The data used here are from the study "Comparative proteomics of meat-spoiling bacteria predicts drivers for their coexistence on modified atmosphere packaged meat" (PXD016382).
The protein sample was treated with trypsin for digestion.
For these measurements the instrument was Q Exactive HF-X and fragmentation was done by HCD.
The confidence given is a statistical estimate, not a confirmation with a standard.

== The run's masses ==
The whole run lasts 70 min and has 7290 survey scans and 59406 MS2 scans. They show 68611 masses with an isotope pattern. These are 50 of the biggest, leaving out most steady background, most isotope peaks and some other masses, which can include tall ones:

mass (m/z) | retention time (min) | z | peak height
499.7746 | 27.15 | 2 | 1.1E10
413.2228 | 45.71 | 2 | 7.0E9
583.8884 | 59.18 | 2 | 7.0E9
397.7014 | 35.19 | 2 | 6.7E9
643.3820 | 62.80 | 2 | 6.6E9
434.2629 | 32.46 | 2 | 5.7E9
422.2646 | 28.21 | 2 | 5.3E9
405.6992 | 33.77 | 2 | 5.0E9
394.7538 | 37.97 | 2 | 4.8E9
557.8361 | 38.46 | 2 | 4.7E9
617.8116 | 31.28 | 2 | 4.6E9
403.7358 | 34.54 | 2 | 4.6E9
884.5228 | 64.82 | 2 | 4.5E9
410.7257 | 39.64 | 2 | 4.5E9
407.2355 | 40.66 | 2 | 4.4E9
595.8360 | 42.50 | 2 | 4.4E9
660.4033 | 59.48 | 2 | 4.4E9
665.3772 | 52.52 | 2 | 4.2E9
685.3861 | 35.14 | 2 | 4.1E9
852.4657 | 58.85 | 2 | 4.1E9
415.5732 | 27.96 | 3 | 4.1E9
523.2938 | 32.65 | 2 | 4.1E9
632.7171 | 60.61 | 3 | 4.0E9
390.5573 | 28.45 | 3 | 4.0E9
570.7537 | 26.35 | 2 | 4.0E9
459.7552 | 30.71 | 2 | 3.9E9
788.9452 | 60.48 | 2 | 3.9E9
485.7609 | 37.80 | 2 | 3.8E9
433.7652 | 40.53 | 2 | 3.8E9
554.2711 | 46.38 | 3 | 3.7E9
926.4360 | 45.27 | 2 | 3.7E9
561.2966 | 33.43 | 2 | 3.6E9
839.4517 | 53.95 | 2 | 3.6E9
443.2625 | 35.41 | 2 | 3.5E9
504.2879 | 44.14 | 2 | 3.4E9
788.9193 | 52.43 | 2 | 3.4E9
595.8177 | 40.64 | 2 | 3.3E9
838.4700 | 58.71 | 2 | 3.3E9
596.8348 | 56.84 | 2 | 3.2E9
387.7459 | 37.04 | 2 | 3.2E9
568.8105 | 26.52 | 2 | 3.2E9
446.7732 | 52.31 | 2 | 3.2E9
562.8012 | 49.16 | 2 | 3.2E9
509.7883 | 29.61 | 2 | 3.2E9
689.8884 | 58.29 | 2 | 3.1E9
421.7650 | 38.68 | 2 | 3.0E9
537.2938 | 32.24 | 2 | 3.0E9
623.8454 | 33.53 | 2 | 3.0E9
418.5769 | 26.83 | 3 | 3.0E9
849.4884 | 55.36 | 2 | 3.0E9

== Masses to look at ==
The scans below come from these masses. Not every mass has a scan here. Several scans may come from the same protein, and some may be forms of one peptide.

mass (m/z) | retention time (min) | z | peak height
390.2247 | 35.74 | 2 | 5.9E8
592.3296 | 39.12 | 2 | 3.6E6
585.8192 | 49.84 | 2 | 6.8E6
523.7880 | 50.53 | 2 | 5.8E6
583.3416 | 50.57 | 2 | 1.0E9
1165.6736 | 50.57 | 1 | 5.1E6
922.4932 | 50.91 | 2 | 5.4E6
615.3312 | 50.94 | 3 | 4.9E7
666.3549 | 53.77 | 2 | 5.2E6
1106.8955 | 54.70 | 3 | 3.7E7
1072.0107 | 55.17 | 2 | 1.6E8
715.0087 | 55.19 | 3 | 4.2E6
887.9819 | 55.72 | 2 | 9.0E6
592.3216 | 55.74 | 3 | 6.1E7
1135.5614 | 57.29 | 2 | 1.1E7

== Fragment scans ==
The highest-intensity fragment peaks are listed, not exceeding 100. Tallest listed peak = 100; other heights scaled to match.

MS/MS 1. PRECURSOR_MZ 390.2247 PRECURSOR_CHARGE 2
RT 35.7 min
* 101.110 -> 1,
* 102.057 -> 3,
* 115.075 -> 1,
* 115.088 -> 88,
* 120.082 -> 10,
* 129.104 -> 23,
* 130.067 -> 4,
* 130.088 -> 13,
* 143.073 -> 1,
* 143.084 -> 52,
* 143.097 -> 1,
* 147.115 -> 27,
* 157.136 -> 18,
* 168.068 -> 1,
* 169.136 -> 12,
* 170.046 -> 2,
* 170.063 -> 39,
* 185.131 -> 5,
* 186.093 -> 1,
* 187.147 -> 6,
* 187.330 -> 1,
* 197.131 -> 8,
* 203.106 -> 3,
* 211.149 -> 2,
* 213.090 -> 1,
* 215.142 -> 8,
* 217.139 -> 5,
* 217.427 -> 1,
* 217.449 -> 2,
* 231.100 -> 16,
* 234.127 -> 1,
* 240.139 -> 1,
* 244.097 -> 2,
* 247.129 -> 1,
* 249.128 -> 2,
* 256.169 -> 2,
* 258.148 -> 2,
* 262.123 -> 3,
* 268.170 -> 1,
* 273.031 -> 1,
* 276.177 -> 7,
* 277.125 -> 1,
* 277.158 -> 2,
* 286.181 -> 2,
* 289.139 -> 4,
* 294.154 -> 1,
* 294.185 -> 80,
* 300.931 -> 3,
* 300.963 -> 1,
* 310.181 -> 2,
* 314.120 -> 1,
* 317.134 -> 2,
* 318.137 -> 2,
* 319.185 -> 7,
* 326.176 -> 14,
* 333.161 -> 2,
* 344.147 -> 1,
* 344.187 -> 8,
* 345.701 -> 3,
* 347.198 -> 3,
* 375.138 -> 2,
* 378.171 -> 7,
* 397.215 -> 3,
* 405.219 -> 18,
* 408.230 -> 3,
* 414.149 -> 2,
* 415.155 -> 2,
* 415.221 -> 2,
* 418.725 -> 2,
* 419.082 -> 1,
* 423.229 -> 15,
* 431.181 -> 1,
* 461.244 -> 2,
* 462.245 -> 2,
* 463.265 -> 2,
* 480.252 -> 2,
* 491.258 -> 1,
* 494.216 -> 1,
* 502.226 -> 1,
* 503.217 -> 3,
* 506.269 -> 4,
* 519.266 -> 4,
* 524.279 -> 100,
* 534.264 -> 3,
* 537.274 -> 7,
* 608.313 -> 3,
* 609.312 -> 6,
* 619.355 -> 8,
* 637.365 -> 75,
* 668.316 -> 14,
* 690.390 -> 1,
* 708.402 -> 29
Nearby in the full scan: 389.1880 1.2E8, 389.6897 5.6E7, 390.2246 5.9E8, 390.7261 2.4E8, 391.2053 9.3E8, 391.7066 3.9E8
First choice: AAITEFK
Estimated probability: 99%
From: ATP synthase subunit alpha (atpA, A0A1D2K0N9)
Peak annotations: 101.110 [imm. K], 102.057 [imm. E], 115.088 [a2], 120.082 [imm. F], 129.104 [y1-H2O], 130.088 [y1-NH3], 143.084 [b2], 147.115 [y1], 157.136 [int(AI-CO)], 185.131 [int(AI)], 187.147 [int(IT-CO)], 197.131 [int(IT-H2O)], 203.106 [int(TE-CO)], 213.090 [int(TE-H2O)], 215.142 [int(IT)], 231.100 [int(TE)], 256.169 [b3], 268.170 [int(AIT-H2O)], 276.177 [y2-H2O], 277.158 [y2-NH3], 286.181 [int(AIT)], 294.185 [y2], 310.181 [y5-H2O^2+], 319.185 [y5^2+], 326.176 [int(ITE-H2O)], 344.187 [int(ITE)], 345.701 [y6-H2O^2+], 378.171 [int(TEF)], 405.219 [y3-H2O], 415.221 [int(AITE)], 423.229 [y3], 491.258 [int(ITEF)], 506.269 [y4-H2O], 524.279 [y4], 619.355 [y5-H2O], 637.365 [y5], 690.390 [y6-H2O], 708.402 [y6]

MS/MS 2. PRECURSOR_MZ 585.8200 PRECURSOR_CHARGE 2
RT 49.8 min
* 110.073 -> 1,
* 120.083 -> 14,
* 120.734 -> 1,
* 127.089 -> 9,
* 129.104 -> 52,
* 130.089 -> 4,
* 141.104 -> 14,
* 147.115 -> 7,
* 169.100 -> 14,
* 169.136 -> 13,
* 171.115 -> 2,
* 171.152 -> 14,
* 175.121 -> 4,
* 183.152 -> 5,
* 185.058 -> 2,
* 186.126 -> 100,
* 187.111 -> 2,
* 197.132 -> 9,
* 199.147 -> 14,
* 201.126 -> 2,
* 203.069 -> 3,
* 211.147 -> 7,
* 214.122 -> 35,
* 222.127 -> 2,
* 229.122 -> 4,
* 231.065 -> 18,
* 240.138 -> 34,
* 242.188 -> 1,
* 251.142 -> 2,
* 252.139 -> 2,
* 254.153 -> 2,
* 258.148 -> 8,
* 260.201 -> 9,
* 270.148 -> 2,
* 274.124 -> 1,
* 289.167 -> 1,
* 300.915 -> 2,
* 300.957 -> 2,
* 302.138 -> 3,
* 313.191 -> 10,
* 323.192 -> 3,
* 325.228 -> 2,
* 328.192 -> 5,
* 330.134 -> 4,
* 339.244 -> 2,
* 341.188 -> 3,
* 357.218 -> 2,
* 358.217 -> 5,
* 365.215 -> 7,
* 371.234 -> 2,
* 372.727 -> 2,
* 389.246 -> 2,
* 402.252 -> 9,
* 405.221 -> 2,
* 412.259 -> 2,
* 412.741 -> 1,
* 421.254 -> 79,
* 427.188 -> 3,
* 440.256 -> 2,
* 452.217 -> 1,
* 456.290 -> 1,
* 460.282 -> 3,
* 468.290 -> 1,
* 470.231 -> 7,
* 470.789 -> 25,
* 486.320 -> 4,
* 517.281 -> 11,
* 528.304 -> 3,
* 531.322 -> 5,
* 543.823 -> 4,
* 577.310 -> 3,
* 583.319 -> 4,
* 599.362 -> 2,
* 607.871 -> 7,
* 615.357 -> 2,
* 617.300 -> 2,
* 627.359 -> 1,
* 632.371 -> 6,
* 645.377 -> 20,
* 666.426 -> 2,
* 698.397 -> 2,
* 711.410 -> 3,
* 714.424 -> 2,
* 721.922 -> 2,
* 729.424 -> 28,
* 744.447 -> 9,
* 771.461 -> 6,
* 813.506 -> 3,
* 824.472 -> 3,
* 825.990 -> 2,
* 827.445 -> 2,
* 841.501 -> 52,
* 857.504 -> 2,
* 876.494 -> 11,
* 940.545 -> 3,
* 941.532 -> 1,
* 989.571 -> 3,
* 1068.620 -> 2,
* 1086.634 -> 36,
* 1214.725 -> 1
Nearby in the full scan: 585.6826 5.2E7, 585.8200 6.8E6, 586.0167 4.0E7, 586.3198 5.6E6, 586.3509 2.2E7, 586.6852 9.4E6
First choice: DDVPVKDINR
Estimated probability: 99%
From: ATP synthase subunit alpha (atpA, A0A1D2K0N9)
Peak annotations: 175.121 [y1], 203.069 [a2], 231.065 [b2], 289.167 [y2], 302.138 [a3], 323.192 [y5^2+], 325.228 [int(PVK)], 330.134 [b3], 357.218 [int(KDI)], 372.727 [y6^2+], 402.252 [y3], 412.741 [y7-NH3^2+], 421.254 [y7^2+], 427.188 [b4], 440.256 [int(PVKD)], 456.290 [int(VKDI)], 470.789 [y8^2+], 517.281 [y4], 528.304 [y9^2+], 577.310 [parent-NH3^2+], 645.377 [y5], 744.447 [y6], 824.472 [y7-NH3], 841.501 [y7]

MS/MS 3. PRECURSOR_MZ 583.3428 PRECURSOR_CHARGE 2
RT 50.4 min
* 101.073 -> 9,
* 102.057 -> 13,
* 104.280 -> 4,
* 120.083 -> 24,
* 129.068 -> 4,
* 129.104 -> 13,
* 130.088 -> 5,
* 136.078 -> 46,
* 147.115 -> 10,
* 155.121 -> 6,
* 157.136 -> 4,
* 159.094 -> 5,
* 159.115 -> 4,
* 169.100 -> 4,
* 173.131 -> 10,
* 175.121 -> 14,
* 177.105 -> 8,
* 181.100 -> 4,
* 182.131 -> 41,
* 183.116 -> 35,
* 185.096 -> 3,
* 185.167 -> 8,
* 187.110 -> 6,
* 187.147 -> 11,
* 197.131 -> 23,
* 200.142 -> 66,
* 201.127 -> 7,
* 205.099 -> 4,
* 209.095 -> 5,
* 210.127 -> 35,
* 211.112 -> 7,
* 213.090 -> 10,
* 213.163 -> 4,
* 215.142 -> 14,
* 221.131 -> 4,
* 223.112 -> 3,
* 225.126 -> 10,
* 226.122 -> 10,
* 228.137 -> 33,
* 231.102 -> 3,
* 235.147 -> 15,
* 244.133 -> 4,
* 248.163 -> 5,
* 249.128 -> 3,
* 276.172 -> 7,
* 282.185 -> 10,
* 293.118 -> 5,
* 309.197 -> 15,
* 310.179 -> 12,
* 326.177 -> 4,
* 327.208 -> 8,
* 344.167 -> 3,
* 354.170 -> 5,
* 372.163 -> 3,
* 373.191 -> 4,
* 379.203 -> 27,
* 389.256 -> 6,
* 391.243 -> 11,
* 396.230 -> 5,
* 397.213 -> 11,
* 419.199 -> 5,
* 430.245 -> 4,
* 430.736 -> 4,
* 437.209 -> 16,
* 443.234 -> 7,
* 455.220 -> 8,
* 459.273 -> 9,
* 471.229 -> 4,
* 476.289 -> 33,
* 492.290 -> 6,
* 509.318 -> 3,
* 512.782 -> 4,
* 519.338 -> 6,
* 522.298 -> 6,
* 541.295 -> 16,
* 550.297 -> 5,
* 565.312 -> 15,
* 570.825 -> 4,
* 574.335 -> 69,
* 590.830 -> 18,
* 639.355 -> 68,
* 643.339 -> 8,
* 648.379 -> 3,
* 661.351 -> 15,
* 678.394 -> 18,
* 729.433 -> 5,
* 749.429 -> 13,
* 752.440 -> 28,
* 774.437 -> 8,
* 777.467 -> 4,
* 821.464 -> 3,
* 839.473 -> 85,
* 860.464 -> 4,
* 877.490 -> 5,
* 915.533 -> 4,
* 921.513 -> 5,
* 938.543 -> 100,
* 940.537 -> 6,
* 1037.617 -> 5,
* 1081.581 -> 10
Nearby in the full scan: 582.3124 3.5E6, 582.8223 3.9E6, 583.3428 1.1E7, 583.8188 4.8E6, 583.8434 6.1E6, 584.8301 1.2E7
First choice: QVVSLYSLTR
Estimated probability: 99%
From: ATP synthase subunit alpha (atpA, A0A1D2K0N9)
Peak annotations: 101.073 [a1], 136.078 [imm. Y], 159.115 [int(VS-CO)], 169.100 [int(VS-H2O)], 173.131 [int(SL-CO)], 175.121 [y1], 183.116 [int(SL-H2O)], 187.110 [int(VS)], 187.147 [int(LT-CO)], 197.131 [int(LT-H2O)], 200.142 [a2], 201.127 [int(SL)], 210.127 [b2-H2O], 211.112 [b2-NH3], 215.142 [int(LT)], 228.137 [b2], 276.172 [y2], 309.197 [b3-H2O], 310.179 [b3-NH3], 327.208 [b3], 389.256 [y3], 396.230 [b4-H2O], 397.213 [b4-NH3], 476.289 [y4], 509.318 [b5-H2O], 574.335 [parent-H2O^2+], 639.355 [y5], 752.440 [y6], 821.464 [y7-H2O], 839.473 [y7], 921.513 [y8-NH3], 938.543 [y8], 1037.617 [y9]
Likely also present: EPYVISVMTK (2+), giving 147.115 [y1], 248.163 [y2], 379.203 [y3], 565.312 [y5], 678.394 [y6], 777.467 [y7]

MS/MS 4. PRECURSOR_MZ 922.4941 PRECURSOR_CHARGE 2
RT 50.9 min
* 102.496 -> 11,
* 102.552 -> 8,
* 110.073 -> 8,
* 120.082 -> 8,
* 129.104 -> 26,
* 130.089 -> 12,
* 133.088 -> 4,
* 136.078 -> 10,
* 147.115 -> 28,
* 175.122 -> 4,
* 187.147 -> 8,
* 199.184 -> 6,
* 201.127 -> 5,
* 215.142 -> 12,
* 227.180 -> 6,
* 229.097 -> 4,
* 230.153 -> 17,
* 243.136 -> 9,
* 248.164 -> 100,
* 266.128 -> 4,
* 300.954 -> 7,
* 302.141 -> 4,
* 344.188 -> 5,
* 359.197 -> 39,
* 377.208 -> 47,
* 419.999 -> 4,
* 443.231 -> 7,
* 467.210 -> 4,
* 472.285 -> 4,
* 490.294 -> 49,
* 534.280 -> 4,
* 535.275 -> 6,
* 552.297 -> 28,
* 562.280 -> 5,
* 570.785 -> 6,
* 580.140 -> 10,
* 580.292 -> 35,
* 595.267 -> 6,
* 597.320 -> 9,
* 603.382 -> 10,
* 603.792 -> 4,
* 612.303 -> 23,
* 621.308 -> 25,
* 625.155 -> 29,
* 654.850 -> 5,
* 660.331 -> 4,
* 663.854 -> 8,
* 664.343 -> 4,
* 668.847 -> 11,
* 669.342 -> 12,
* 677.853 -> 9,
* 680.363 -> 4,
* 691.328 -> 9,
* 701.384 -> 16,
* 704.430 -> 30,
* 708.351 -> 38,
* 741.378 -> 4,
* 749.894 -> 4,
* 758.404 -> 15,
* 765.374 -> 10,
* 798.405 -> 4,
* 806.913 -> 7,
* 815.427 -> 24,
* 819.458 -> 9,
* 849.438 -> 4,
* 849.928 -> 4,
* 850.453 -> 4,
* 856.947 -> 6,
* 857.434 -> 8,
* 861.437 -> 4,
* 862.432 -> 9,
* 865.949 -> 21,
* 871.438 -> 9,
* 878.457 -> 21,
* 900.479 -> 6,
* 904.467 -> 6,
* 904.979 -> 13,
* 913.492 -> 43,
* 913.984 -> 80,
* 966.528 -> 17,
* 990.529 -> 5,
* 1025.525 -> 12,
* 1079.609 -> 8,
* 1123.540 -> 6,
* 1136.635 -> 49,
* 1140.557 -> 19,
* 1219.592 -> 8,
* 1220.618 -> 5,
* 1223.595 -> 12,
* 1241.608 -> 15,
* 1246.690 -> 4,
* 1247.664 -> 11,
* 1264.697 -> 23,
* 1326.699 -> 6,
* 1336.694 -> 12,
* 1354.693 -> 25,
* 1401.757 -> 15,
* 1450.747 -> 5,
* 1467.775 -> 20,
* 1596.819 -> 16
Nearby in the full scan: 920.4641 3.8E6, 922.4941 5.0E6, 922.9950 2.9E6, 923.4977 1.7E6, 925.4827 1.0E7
First choice: ITNNHQGLFDTIIETK
Estimated probability: 99%
From: ATP synthase subunit alpha (atpA, A0A1D2K0N9)
Peak annotations: 110.073 [imm. H], 120.082 [imm. F], 129.104 [y1-H2O], 130.089 [y1-NH3], 147.115 [y1], 187.147 [a2], 199.184 [int(II-CO)], 215.142 [b2], 227.180 [int(II)], 229.097 [int(NN)], 230.153 [y2-H2O], 243.136 [int(IE)], 248.164 [y2], 266.128 [int(HQ)], 344.188 [int(IET)], 359.197 [y3-H2O], 377.208 [y3], 443.231 [b4], 472.285 [y4-H2O], 490.294 [y4], 552.297 [a5], 562.280 [b5-H2O], 570.785 [b10^2+], 580.292 [b5], 603.382 [y5], 612.303 [b11-H2O^2+], 621.308 [b11^2+], 668.847 [b12-H2O^2+], 669.342 [b12-NH3^2+], 677.853 [b12^2+], 691.328 [b6-NH3], 701.384 [y12^2+], 704.430 [y6], 708.351 [b6], 749.894 [y13-NH3^2+], 758.404 [y13^2+], 765.374 [b7], 806.913 [y14-NH3^2+], 815.427 [y14^2+], 819.458 [y7], 849.438 [b15^2+], 856.947 [y15-H2O^2+], 857.434 [y15-NH3^2+], 861.437 [b8-NH3], 865.949 [y15^2+], 878.457 [b8], 913.492 [parent-H2O^2+], 913.984 [parent-NH3^2+], 966.528 [y8], 1025.525 [b9], 1079.609 [y9], 1123.540 [b10-NH3], 1136.635 [y10], 1140.557 [b10], 1223.595 [b11-H2O], 1241.608 [b11], 1246.690 [y11-H2O], 1247.664 [y11-NH3], 1264.697 [y11], 1326.699 [a12], 1336.694 [b12-H2O], 1354.693 [b12], 1401.757 [y12], 1450.747 [b13-NH3], 1467.775 [b13], 1596.819 [b14]

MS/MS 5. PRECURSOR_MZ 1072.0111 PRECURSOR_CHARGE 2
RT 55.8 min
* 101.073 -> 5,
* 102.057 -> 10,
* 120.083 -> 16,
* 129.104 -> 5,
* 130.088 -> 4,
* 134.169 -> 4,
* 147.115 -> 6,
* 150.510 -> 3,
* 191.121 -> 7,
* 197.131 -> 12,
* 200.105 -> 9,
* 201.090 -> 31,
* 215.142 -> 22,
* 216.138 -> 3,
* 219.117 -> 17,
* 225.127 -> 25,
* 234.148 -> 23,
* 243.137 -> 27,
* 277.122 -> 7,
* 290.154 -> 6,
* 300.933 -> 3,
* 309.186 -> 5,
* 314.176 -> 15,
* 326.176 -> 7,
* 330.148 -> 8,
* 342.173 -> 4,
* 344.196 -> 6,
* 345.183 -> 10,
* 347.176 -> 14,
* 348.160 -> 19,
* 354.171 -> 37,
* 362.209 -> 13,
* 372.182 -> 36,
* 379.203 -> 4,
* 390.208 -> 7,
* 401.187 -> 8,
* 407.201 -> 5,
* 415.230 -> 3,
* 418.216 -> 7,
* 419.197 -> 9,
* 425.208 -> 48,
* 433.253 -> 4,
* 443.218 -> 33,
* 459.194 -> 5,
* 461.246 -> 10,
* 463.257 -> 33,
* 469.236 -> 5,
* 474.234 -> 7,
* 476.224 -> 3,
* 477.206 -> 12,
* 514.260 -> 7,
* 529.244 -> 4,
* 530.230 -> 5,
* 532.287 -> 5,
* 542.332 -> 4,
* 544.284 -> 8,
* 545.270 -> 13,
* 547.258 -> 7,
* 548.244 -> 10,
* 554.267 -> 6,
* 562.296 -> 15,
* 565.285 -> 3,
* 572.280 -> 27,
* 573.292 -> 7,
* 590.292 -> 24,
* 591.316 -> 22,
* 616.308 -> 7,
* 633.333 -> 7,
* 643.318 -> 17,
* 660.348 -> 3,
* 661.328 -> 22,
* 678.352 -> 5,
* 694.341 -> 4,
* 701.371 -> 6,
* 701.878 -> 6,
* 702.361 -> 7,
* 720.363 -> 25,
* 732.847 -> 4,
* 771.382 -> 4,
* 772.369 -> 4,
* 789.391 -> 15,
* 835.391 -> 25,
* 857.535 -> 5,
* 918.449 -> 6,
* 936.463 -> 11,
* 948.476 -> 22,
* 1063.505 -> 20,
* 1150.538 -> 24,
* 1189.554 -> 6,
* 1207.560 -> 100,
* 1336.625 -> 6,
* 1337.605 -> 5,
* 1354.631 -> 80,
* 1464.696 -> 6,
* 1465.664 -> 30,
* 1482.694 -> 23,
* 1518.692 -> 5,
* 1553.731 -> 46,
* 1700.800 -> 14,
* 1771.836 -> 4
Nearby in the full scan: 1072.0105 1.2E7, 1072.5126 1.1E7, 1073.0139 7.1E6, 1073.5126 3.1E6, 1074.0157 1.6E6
First choice: ELEAFAQFGSDLDEQTQSK
Estimated probability: 99%
From: ATP synthase subunit alpha (atpA, A0A1D2K0N9)
Peak annotations: 101.073 [imm. Q], 102.057 [a1], 120.083 [imm. F], 129.104 [y1-H2O], 130.088 [y1-NH3], 147.115 [y1], 191.121 [int(AF-CO)], 200.105 [int(AQ)], 201.090 [int(EA)], 215.142 [a2], 216.138 [y2-H2O], 219.117 [int(AF)], 225.127 [b2-H2O], 234.148 [y2], 243.137 [b2], 290.154 [int(AFA)], 314.176 [int(LEA)], 330.148 [int(EAF-H2O)], 344.196 [y3-H2O], 345.183 [y3-NH3], 347.176 [int(FAQ)], 348.160 [int(EAF)], 354.171 [b3-H2O], 362.209 [y3], 372.182 [b3], 418.216 [int(AFAQ)], 419.197 [int(EAFA)], 425.208 [b4-H2O], 443.218 [b4], 461.246 [int(LEAF)], 463.257 [y4], 562.296 [a5], 572.280 [b5-H2O], 590.292 [b5], 591.316 [y5], 633.333 [a6], 643.318 [b6-H2O], 661.328 [b6], 720.363 [y6], 732.847 [y13-H2O^2+], 771.382 [b7-H2O], 772.369 [b7-NH3], 789.391 [b7], 835.391 [y7], 918.449 [b8-H2O], 936.463 [b8], 948.476 [y8], 1063.505 [y9], 1150.538 [y10], 1189.554 [y11-H2O], 1207.560 [y11], 1336.625 [y12-H2O], 1337.605 [y12-NH3], 1354.631 [y12], 1465.664 [y13-NH3], 1482.694 [y13], 1553.731 [y14], 1700.800 [y15], 1771.836 [y16]

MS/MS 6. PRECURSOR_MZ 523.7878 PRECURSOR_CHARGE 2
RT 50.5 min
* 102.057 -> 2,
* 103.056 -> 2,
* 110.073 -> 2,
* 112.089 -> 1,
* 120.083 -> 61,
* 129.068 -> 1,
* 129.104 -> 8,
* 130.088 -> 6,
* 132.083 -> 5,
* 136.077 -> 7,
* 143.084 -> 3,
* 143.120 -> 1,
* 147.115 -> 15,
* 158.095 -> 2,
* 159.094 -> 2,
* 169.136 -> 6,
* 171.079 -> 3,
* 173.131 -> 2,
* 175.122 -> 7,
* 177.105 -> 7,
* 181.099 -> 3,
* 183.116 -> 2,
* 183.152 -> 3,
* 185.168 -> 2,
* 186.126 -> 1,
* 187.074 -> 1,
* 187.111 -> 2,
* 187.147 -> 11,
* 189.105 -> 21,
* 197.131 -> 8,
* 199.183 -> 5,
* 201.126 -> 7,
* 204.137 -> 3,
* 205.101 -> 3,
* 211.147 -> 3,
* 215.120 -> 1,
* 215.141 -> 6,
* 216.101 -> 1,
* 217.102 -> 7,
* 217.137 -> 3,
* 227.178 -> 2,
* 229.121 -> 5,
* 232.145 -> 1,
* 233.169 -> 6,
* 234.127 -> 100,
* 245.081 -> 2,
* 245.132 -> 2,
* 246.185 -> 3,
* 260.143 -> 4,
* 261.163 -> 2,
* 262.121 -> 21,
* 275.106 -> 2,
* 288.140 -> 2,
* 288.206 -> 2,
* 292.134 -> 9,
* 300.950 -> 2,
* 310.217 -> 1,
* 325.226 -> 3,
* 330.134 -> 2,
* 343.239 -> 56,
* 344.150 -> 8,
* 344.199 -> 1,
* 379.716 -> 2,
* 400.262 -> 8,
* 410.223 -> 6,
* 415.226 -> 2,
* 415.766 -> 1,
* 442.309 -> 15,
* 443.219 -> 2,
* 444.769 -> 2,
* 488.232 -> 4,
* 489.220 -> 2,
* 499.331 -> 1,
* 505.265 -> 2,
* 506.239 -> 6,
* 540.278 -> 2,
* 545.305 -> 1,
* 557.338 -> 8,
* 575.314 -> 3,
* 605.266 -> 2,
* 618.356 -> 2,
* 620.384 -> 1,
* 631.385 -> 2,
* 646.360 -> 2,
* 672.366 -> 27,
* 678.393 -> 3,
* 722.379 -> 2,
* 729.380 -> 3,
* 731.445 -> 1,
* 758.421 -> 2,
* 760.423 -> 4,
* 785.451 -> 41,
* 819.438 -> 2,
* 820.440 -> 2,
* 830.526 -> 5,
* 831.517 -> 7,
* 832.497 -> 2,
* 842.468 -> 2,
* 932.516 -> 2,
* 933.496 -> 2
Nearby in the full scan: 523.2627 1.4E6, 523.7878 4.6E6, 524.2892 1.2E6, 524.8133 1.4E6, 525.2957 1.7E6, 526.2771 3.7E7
First choice: (cam)-GFLDDVPVK
Estimated probability: 85%
From: ATP synthase subunit alpha (atpA, A0A1D2K0N9)
Peak annotations: 120.083 [imm. F], 129.104 [y1-H2O], 130.088 [y1-NH3], 147.115 [y1], 169.136 [int(VP-CO)], 197.131 [int(VP)], 201.126 [int(LD-CO)], 229.121 [int(LD)], 233.169 [int(FL-CO)], 234.127 [a2], 246.185 [y2], 261.163 [int(FL)], 262.121 [b2], 325.226 [y3-H2O], 330.134 [int(DDV)], 343.239 [y3], 344.150 [int(LDD)], 442.309 [y4], 443.219 [int(LDDV)], 557.338 [y5], 605.266 [b5], 672.366 [y6], 785.451 [y7], 932.516 [y8]

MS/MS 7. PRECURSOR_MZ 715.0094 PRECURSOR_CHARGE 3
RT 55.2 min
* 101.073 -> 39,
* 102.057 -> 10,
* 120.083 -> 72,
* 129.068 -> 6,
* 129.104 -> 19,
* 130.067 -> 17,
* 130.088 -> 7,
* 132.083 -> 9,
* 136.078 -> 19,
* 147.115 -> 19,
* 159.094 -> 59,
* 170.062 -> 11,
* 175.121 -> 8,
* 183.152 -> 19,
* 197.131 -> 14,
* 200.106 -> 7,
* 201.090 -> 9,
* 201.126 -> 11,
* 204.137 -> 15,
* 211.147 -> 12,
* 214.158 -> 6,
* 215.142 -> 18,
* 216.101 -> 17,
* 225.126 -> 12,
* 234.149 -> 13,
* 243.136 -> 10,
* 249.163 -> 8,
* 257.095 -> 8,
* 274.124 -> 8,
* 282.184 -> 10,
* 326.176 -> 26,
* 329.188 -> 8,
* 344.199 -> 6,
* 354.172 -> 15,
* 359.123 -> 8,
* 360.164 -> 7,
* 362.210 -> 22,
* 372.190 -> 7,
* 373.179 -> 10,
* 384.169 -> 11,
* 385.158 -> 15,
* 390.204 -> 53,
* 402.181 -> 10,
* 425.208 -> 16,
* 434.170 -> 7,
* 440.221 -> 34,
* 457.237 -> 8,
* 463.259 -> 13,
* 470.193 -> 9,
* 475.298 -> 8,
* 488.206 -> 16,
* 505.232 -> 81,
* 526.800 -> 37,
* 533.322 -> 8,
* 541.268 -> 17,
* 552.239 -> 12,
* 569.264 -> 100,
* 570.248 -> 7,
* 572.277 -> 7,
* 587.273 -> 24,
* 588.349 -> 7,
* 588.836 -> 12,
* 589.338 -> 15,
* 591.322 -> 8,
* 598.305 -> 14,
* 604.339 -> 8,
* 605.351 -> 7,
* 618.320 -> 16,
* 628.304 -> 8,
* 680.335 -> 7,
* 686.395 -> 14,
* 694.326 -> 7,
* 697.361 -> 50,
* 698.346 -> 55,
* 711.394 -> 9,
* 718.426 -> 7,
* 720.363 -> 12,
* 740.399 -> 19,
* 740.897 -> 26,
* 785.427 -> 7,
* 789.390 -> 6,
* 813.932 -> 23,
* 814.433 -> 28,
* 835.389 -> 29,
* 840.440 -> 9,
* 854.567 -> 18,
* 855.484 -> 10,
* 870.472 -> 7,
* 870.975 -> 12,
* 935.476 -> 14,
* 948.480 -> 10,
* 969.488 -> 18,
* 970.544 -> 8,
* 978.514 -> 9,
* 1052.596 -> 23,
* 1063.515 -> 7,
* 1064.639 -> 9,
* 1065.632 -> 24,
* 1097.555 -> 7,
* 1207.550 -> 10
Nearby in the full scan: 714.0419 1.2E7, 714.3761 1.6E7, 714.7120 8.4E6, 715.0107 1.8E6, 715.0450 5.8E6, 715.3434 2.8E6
Same neutral mass as scan 5, at another charge. Shared peaks include scan 5's y3, y4, y5, y6, y7, y8, y9 and y11.
First choice: ELEAFAQFGSDLDEQTQSK
Estimated probability: 99%
From: ATP synthase subunit alpha (atpA, A0A1D2K0N9)
Peak annotations: 101.073 [imm. Q], 102.057 [a1], 120.083 [imm. F], 129.104 [y1-H2O], 130.088 [y1-NH3], 147.115 [y1], 215.142 [a2], 225.126 [b2-H2O], 234.149 [y2], 243.136 [b2], 344.199 [y3-H2O], 354.172 [b3-H2O], 362.210 [y3], 425.208 [b4-H2O], 463.259 [y4], 572.277 [b5-H2O], 591.322 [y5], 720.363 [y6], 789.390 [b7], 835.389 [y7], 948.480 [y8], 1063.515 [y9], 1207.550 [y11]
Likely also present: EGFQEEIFFER (2+), giving 175.121 [y1], 598.305 [y4], 711.394 [y5], 840.440 [y6], 969.488 [y7]

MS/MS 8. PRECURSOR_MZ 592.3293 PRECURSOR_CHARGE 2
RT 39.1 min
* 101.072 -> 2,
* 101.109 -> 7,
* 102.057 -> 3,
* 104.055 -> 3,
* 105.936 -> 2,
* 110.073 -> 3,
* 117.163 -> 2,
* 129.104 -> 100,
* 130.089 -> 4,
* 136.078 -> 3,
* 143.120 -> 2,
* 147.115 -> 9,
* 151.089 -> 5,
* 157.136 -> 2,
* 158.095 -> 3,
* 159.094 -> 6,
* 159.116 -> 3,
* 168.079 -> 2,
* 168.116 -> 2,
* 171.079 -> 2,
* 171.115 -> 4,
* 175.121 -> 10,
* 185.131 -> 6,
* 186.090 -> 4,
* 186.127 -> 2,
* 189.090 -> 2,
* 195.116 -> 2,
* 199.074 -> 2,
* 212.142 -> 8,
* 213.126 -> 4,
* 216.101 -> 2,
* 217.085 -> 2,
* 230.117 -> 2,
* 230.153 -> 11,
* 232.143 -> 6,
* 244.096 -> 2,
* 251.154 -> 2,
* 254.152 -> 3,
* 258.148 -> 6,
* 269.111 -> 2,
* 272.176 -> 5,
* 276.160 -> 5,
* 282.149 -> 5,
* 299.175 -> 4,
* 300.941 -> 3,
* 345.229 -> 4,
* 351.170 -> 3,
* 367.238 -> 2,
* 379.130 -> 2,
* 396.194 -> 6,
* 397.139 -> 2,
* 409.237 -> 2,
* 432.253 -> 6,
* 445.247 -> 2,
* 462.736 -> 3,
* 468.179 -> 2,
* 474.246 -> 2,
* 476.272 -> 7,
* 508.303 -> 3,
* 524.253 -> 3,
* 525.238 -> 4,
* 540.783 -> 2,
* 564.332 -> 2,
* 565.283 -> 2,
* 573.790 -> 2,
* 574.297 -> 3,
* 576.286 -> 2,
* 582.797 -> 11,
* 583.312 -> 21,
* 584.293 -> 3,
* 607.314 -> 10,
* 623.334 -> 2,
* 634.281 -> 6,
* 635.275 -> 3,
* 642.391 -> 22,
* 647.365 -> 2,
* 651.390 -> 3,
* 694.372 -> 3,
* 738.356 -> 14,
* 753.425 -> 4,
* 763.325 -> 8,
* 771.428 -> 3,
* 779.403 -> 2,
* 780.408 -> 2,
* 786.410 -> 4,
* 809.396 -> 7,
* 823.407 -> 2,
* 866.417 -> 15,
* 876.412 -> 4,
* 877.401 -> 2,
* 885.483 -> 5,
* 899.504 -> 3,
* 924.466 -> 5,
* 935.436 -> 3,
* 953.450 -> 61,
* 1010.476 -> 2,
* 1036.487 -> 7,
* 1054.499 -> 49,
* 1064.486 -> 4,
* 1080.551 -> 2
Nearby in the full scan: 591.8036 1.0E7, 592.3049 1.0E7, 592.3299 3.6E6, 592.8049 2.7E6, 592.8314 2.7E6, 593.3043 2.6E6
First choice: QGLNQ(deam)PLGVEK
Estimated probability: 55%
Other contenders: QGLN(deam)QPLGVEK, 40%
The peaks do not settle the modification site.
From: ATP synthase subunit alpha (atpA, A0A1D2K0N9)
Peak annotations (best match): 101.072 [a1], 101.109 [imm. K], 102.057 [imm. E], 129.104 [y1-H2O], 130.089 [y1-NH3], 147.115 [y1], 158.095 [a2], 168.079 [b2-H2O], 186.090 [b2], 258.148 [y2-H2O], 276.160 [y2], 282.149 [b3-NH3], 299.175 [b3], 396.194 [b4-NH3], 432.253 [y4], 524.253 [b5-H2O], 525.238 [b5-NH3], 642.391 [y6], 753.425 [y7-H2O], 885.483 [y8]

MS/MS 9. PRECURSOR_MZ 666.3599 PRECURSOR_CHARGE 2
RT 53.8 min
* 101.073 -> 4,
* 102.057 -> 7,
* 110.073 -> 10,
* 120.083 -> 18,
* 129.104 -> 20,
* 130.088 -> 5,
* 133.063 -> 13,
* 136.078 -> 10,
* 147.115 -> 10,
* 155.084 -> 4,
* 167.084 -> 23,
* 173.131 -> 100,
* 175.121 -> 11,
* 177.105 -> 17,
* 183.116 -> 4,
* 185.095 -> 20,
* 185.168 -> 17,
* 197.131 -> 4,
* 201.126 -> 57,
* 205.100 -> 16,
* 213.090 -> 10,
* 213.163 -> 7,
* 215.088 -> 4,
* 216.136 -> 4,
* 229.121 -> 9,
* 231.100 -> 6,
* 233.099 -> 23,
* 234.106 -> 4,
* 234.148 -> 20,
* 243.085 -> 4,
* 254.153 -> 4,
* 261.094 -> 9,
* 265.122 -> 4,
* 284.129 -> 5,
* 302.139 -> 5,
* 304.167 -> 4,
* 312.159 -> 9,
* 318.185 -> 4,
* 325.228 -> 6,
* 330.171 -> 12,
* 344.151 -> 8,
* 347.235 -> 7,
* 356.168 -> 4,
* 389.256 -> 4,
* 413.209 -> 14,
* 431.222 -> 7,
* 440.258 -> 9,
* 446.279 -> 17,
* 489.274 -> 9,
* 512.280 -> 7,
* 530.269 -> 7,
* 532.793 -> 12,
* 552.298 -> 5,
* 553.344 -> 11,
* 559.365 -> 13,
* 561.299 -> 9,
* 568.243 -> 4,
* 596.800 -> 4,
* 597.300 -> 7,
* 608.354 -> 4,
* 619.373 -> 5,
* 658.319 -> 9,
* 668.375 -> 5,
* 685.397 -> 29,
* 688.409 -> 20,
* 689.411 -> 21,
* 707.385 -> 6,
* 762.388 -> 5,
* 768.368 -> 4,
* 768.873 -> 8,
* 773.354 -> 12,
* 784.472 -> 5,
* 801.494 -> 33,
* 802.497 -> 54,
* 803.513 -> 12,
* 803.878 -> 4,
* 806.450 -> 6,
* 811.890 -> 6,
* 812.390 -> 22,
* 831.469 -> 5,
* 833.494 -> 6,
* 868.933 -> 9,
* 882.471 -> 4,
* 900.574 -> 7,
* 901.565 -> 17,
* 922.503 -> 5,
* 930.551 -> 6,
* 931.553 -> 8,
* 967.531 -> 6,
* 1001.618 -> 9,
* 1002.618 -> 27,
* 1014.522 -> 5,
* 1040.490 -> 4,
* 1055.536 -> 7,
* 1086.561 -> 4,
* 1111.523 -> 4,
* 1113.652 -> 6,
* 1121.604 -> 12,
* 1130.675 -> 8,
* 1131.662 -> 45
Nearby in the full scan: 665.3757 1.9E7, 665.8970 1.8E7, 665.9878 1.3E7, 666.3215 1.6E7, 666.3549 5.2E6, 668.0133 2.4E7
First choice: GFLDDVPVKDIN
Estimated probability: 85%
From: ATP synthase subunit alpha (atpA, A0A1D2K0N9)
Peak annotations: 120.083 [imm. F], 133.063 [y1], 177.105 [a2], 205.100 [b2], 229.121 [y2-NH3], 318.185 [b3], 344.151 [y3-NH3], 489.274 [y4], 668.375 [y6-NH3], 685.397 [y6], 784.472 [y7], 882.471 [y8-NH3], 1014.522 [y9], 1086.561 [b10]

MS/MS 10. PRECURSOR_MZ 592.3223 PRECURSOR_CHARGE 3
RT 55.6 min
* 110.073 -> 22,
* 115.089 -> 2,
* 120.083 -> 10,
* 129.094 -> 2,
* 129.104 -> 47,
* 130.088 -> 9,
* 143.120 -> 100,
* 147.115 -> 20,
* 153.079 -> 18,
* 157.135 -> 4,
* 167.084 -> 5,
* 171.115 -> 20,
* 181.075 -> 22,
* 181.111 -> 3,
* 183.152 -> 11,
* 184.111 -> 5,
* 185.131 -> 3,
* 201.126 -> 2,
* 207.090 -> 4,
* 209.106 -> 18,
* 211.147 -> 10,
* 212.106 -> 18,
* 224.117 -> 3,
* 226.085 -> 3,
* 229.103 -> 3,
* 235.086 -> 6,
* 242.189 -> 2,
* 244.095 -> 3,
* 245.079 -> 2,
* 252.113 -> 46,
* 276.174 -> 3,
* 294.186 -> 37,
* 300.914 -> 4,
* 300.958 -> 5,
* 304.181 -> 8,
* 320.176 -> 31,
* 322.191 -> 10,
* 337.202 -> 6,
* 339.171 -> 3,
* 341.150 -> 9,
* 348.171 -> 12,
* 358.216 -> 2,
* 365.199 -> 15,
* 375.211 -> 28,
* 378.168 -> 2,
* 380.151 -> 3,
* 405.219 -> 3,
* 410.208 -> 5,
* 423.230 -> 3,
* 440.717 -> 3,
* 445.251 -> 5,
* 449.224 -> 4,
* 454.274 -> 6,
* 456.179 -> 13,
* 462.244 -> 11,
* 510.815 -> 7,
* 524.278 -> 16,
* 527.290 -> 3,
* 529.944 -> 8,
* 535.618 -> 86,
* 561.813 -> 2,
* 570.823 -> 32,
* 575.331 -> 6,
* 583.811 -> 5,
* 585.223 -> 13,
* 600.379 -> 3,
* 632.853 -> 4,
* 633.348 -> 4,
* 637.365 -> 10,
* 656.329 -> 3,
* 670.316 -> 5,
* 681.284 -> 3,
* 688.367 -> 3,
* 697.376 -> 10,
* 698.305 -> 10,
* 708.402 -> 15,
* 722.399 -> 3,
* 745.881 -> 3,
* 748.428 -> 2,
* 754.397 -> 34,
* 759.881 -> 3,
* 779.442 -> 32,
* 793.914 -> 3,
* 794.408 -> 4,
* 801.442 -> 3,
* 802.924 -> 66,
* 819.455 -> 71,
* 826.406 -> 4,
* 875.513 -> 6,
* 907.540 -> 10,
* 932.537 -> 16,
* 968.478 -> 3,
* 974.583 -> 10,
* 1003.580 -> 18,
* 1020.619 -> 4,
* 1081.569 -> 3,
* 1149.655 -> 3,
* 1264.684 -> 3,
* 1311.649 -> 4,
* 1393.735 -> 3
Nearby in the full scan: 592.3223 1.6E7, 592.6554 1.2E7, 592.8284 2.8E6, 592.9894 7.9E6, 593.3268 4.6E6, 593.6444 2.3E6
Compared with scan 1, this peptide measures about 995.51 Da heavier. Recurring here: that scan's y1, y2, y3, y4, y5 and y6.
First choice: GLPNEDELKAAITEFK
Estimated probability: 99%
From: ATP synthase subunit alpha (atpA, A0A1D2K0N9)
Peak annotations: 120.083 [imm. F], 129.104 [y1-H2O], 130.088 [y1-NH3], 143.120 [a2], 147.115 [y1], 171.115 [b2], 276.174 [y2-H2O], 294.186 [y2], 341.150 [int(PNE)], 405.219 [y3-H2O], 423.230 [y3], 454.274 [y8^2+], 456.179 [int(PNED)], 510.815 [y9^2+], 524.278 [y4], 535.618 [y14^3+], 585.223 [int(PNEDE)], 632.853 [y11^2+], 637.365 [y5], 688.367 [y12-H2O^2+], 697.376 [y12^2+], 698.305 [int(PNEDEL)], 708.402 [y6], 745.881 [y13-NH3^2+], 754.397 [y13^2+], 779.442 [y7], 793.914 [y14-H2O^2+], 794.408 [y14-NH3^2+], 802.924 [y14^2+], 907.540 [y8], 1020.619 [y9], 1393.735 [y12]

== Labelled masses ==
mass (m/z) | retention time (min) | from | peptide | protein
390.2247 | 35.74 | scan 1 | AAITEFK | atpA
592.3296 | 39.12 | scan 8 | QGLNQ(deam)PLGVEK (site uncertain) | atpA
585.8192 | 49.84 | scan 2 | DDVPVKDINR | atpA
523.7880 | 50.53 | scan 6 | (cam)-GFLDDVPVK | atpA
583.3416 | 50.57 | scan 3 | QVVSLYSLTR | atpA
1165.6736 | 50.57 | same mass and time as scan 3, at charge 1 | QVVSLYSLTR | atpA
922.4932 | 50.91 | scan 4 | ITNNHQGLFDTIIETK | atpA
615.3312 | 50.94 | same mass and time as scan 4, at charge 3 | ITNNHQGLFDTIIETK | atpA
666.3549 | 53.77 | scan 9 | GFLDDVPVKDIN | atpA
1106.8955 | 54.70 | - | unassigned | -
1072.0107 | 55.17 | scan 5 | ELEAFAQFGSDLDEQTQSK | atpA
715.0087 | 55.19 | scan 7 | ELEAFAQFGSDLDEQTQSK | atpA
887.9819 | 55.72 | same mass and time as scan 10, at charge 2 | GLPNEDELKAAITEFK | atpA
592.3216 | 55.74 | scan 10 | GLPNEDELKAAITEFK | atpA
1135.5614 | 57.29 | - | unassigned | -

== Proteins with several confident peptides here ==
- Scans 1, 2, 3, 4, 5, 6, 7, 8, 9 and 10: 9 peptides of ATP synthase subunit alpha (atpA, A0A1D2K0N9). These scans cover residues 391-409, 422-455 and 464-495 of its 503 residues.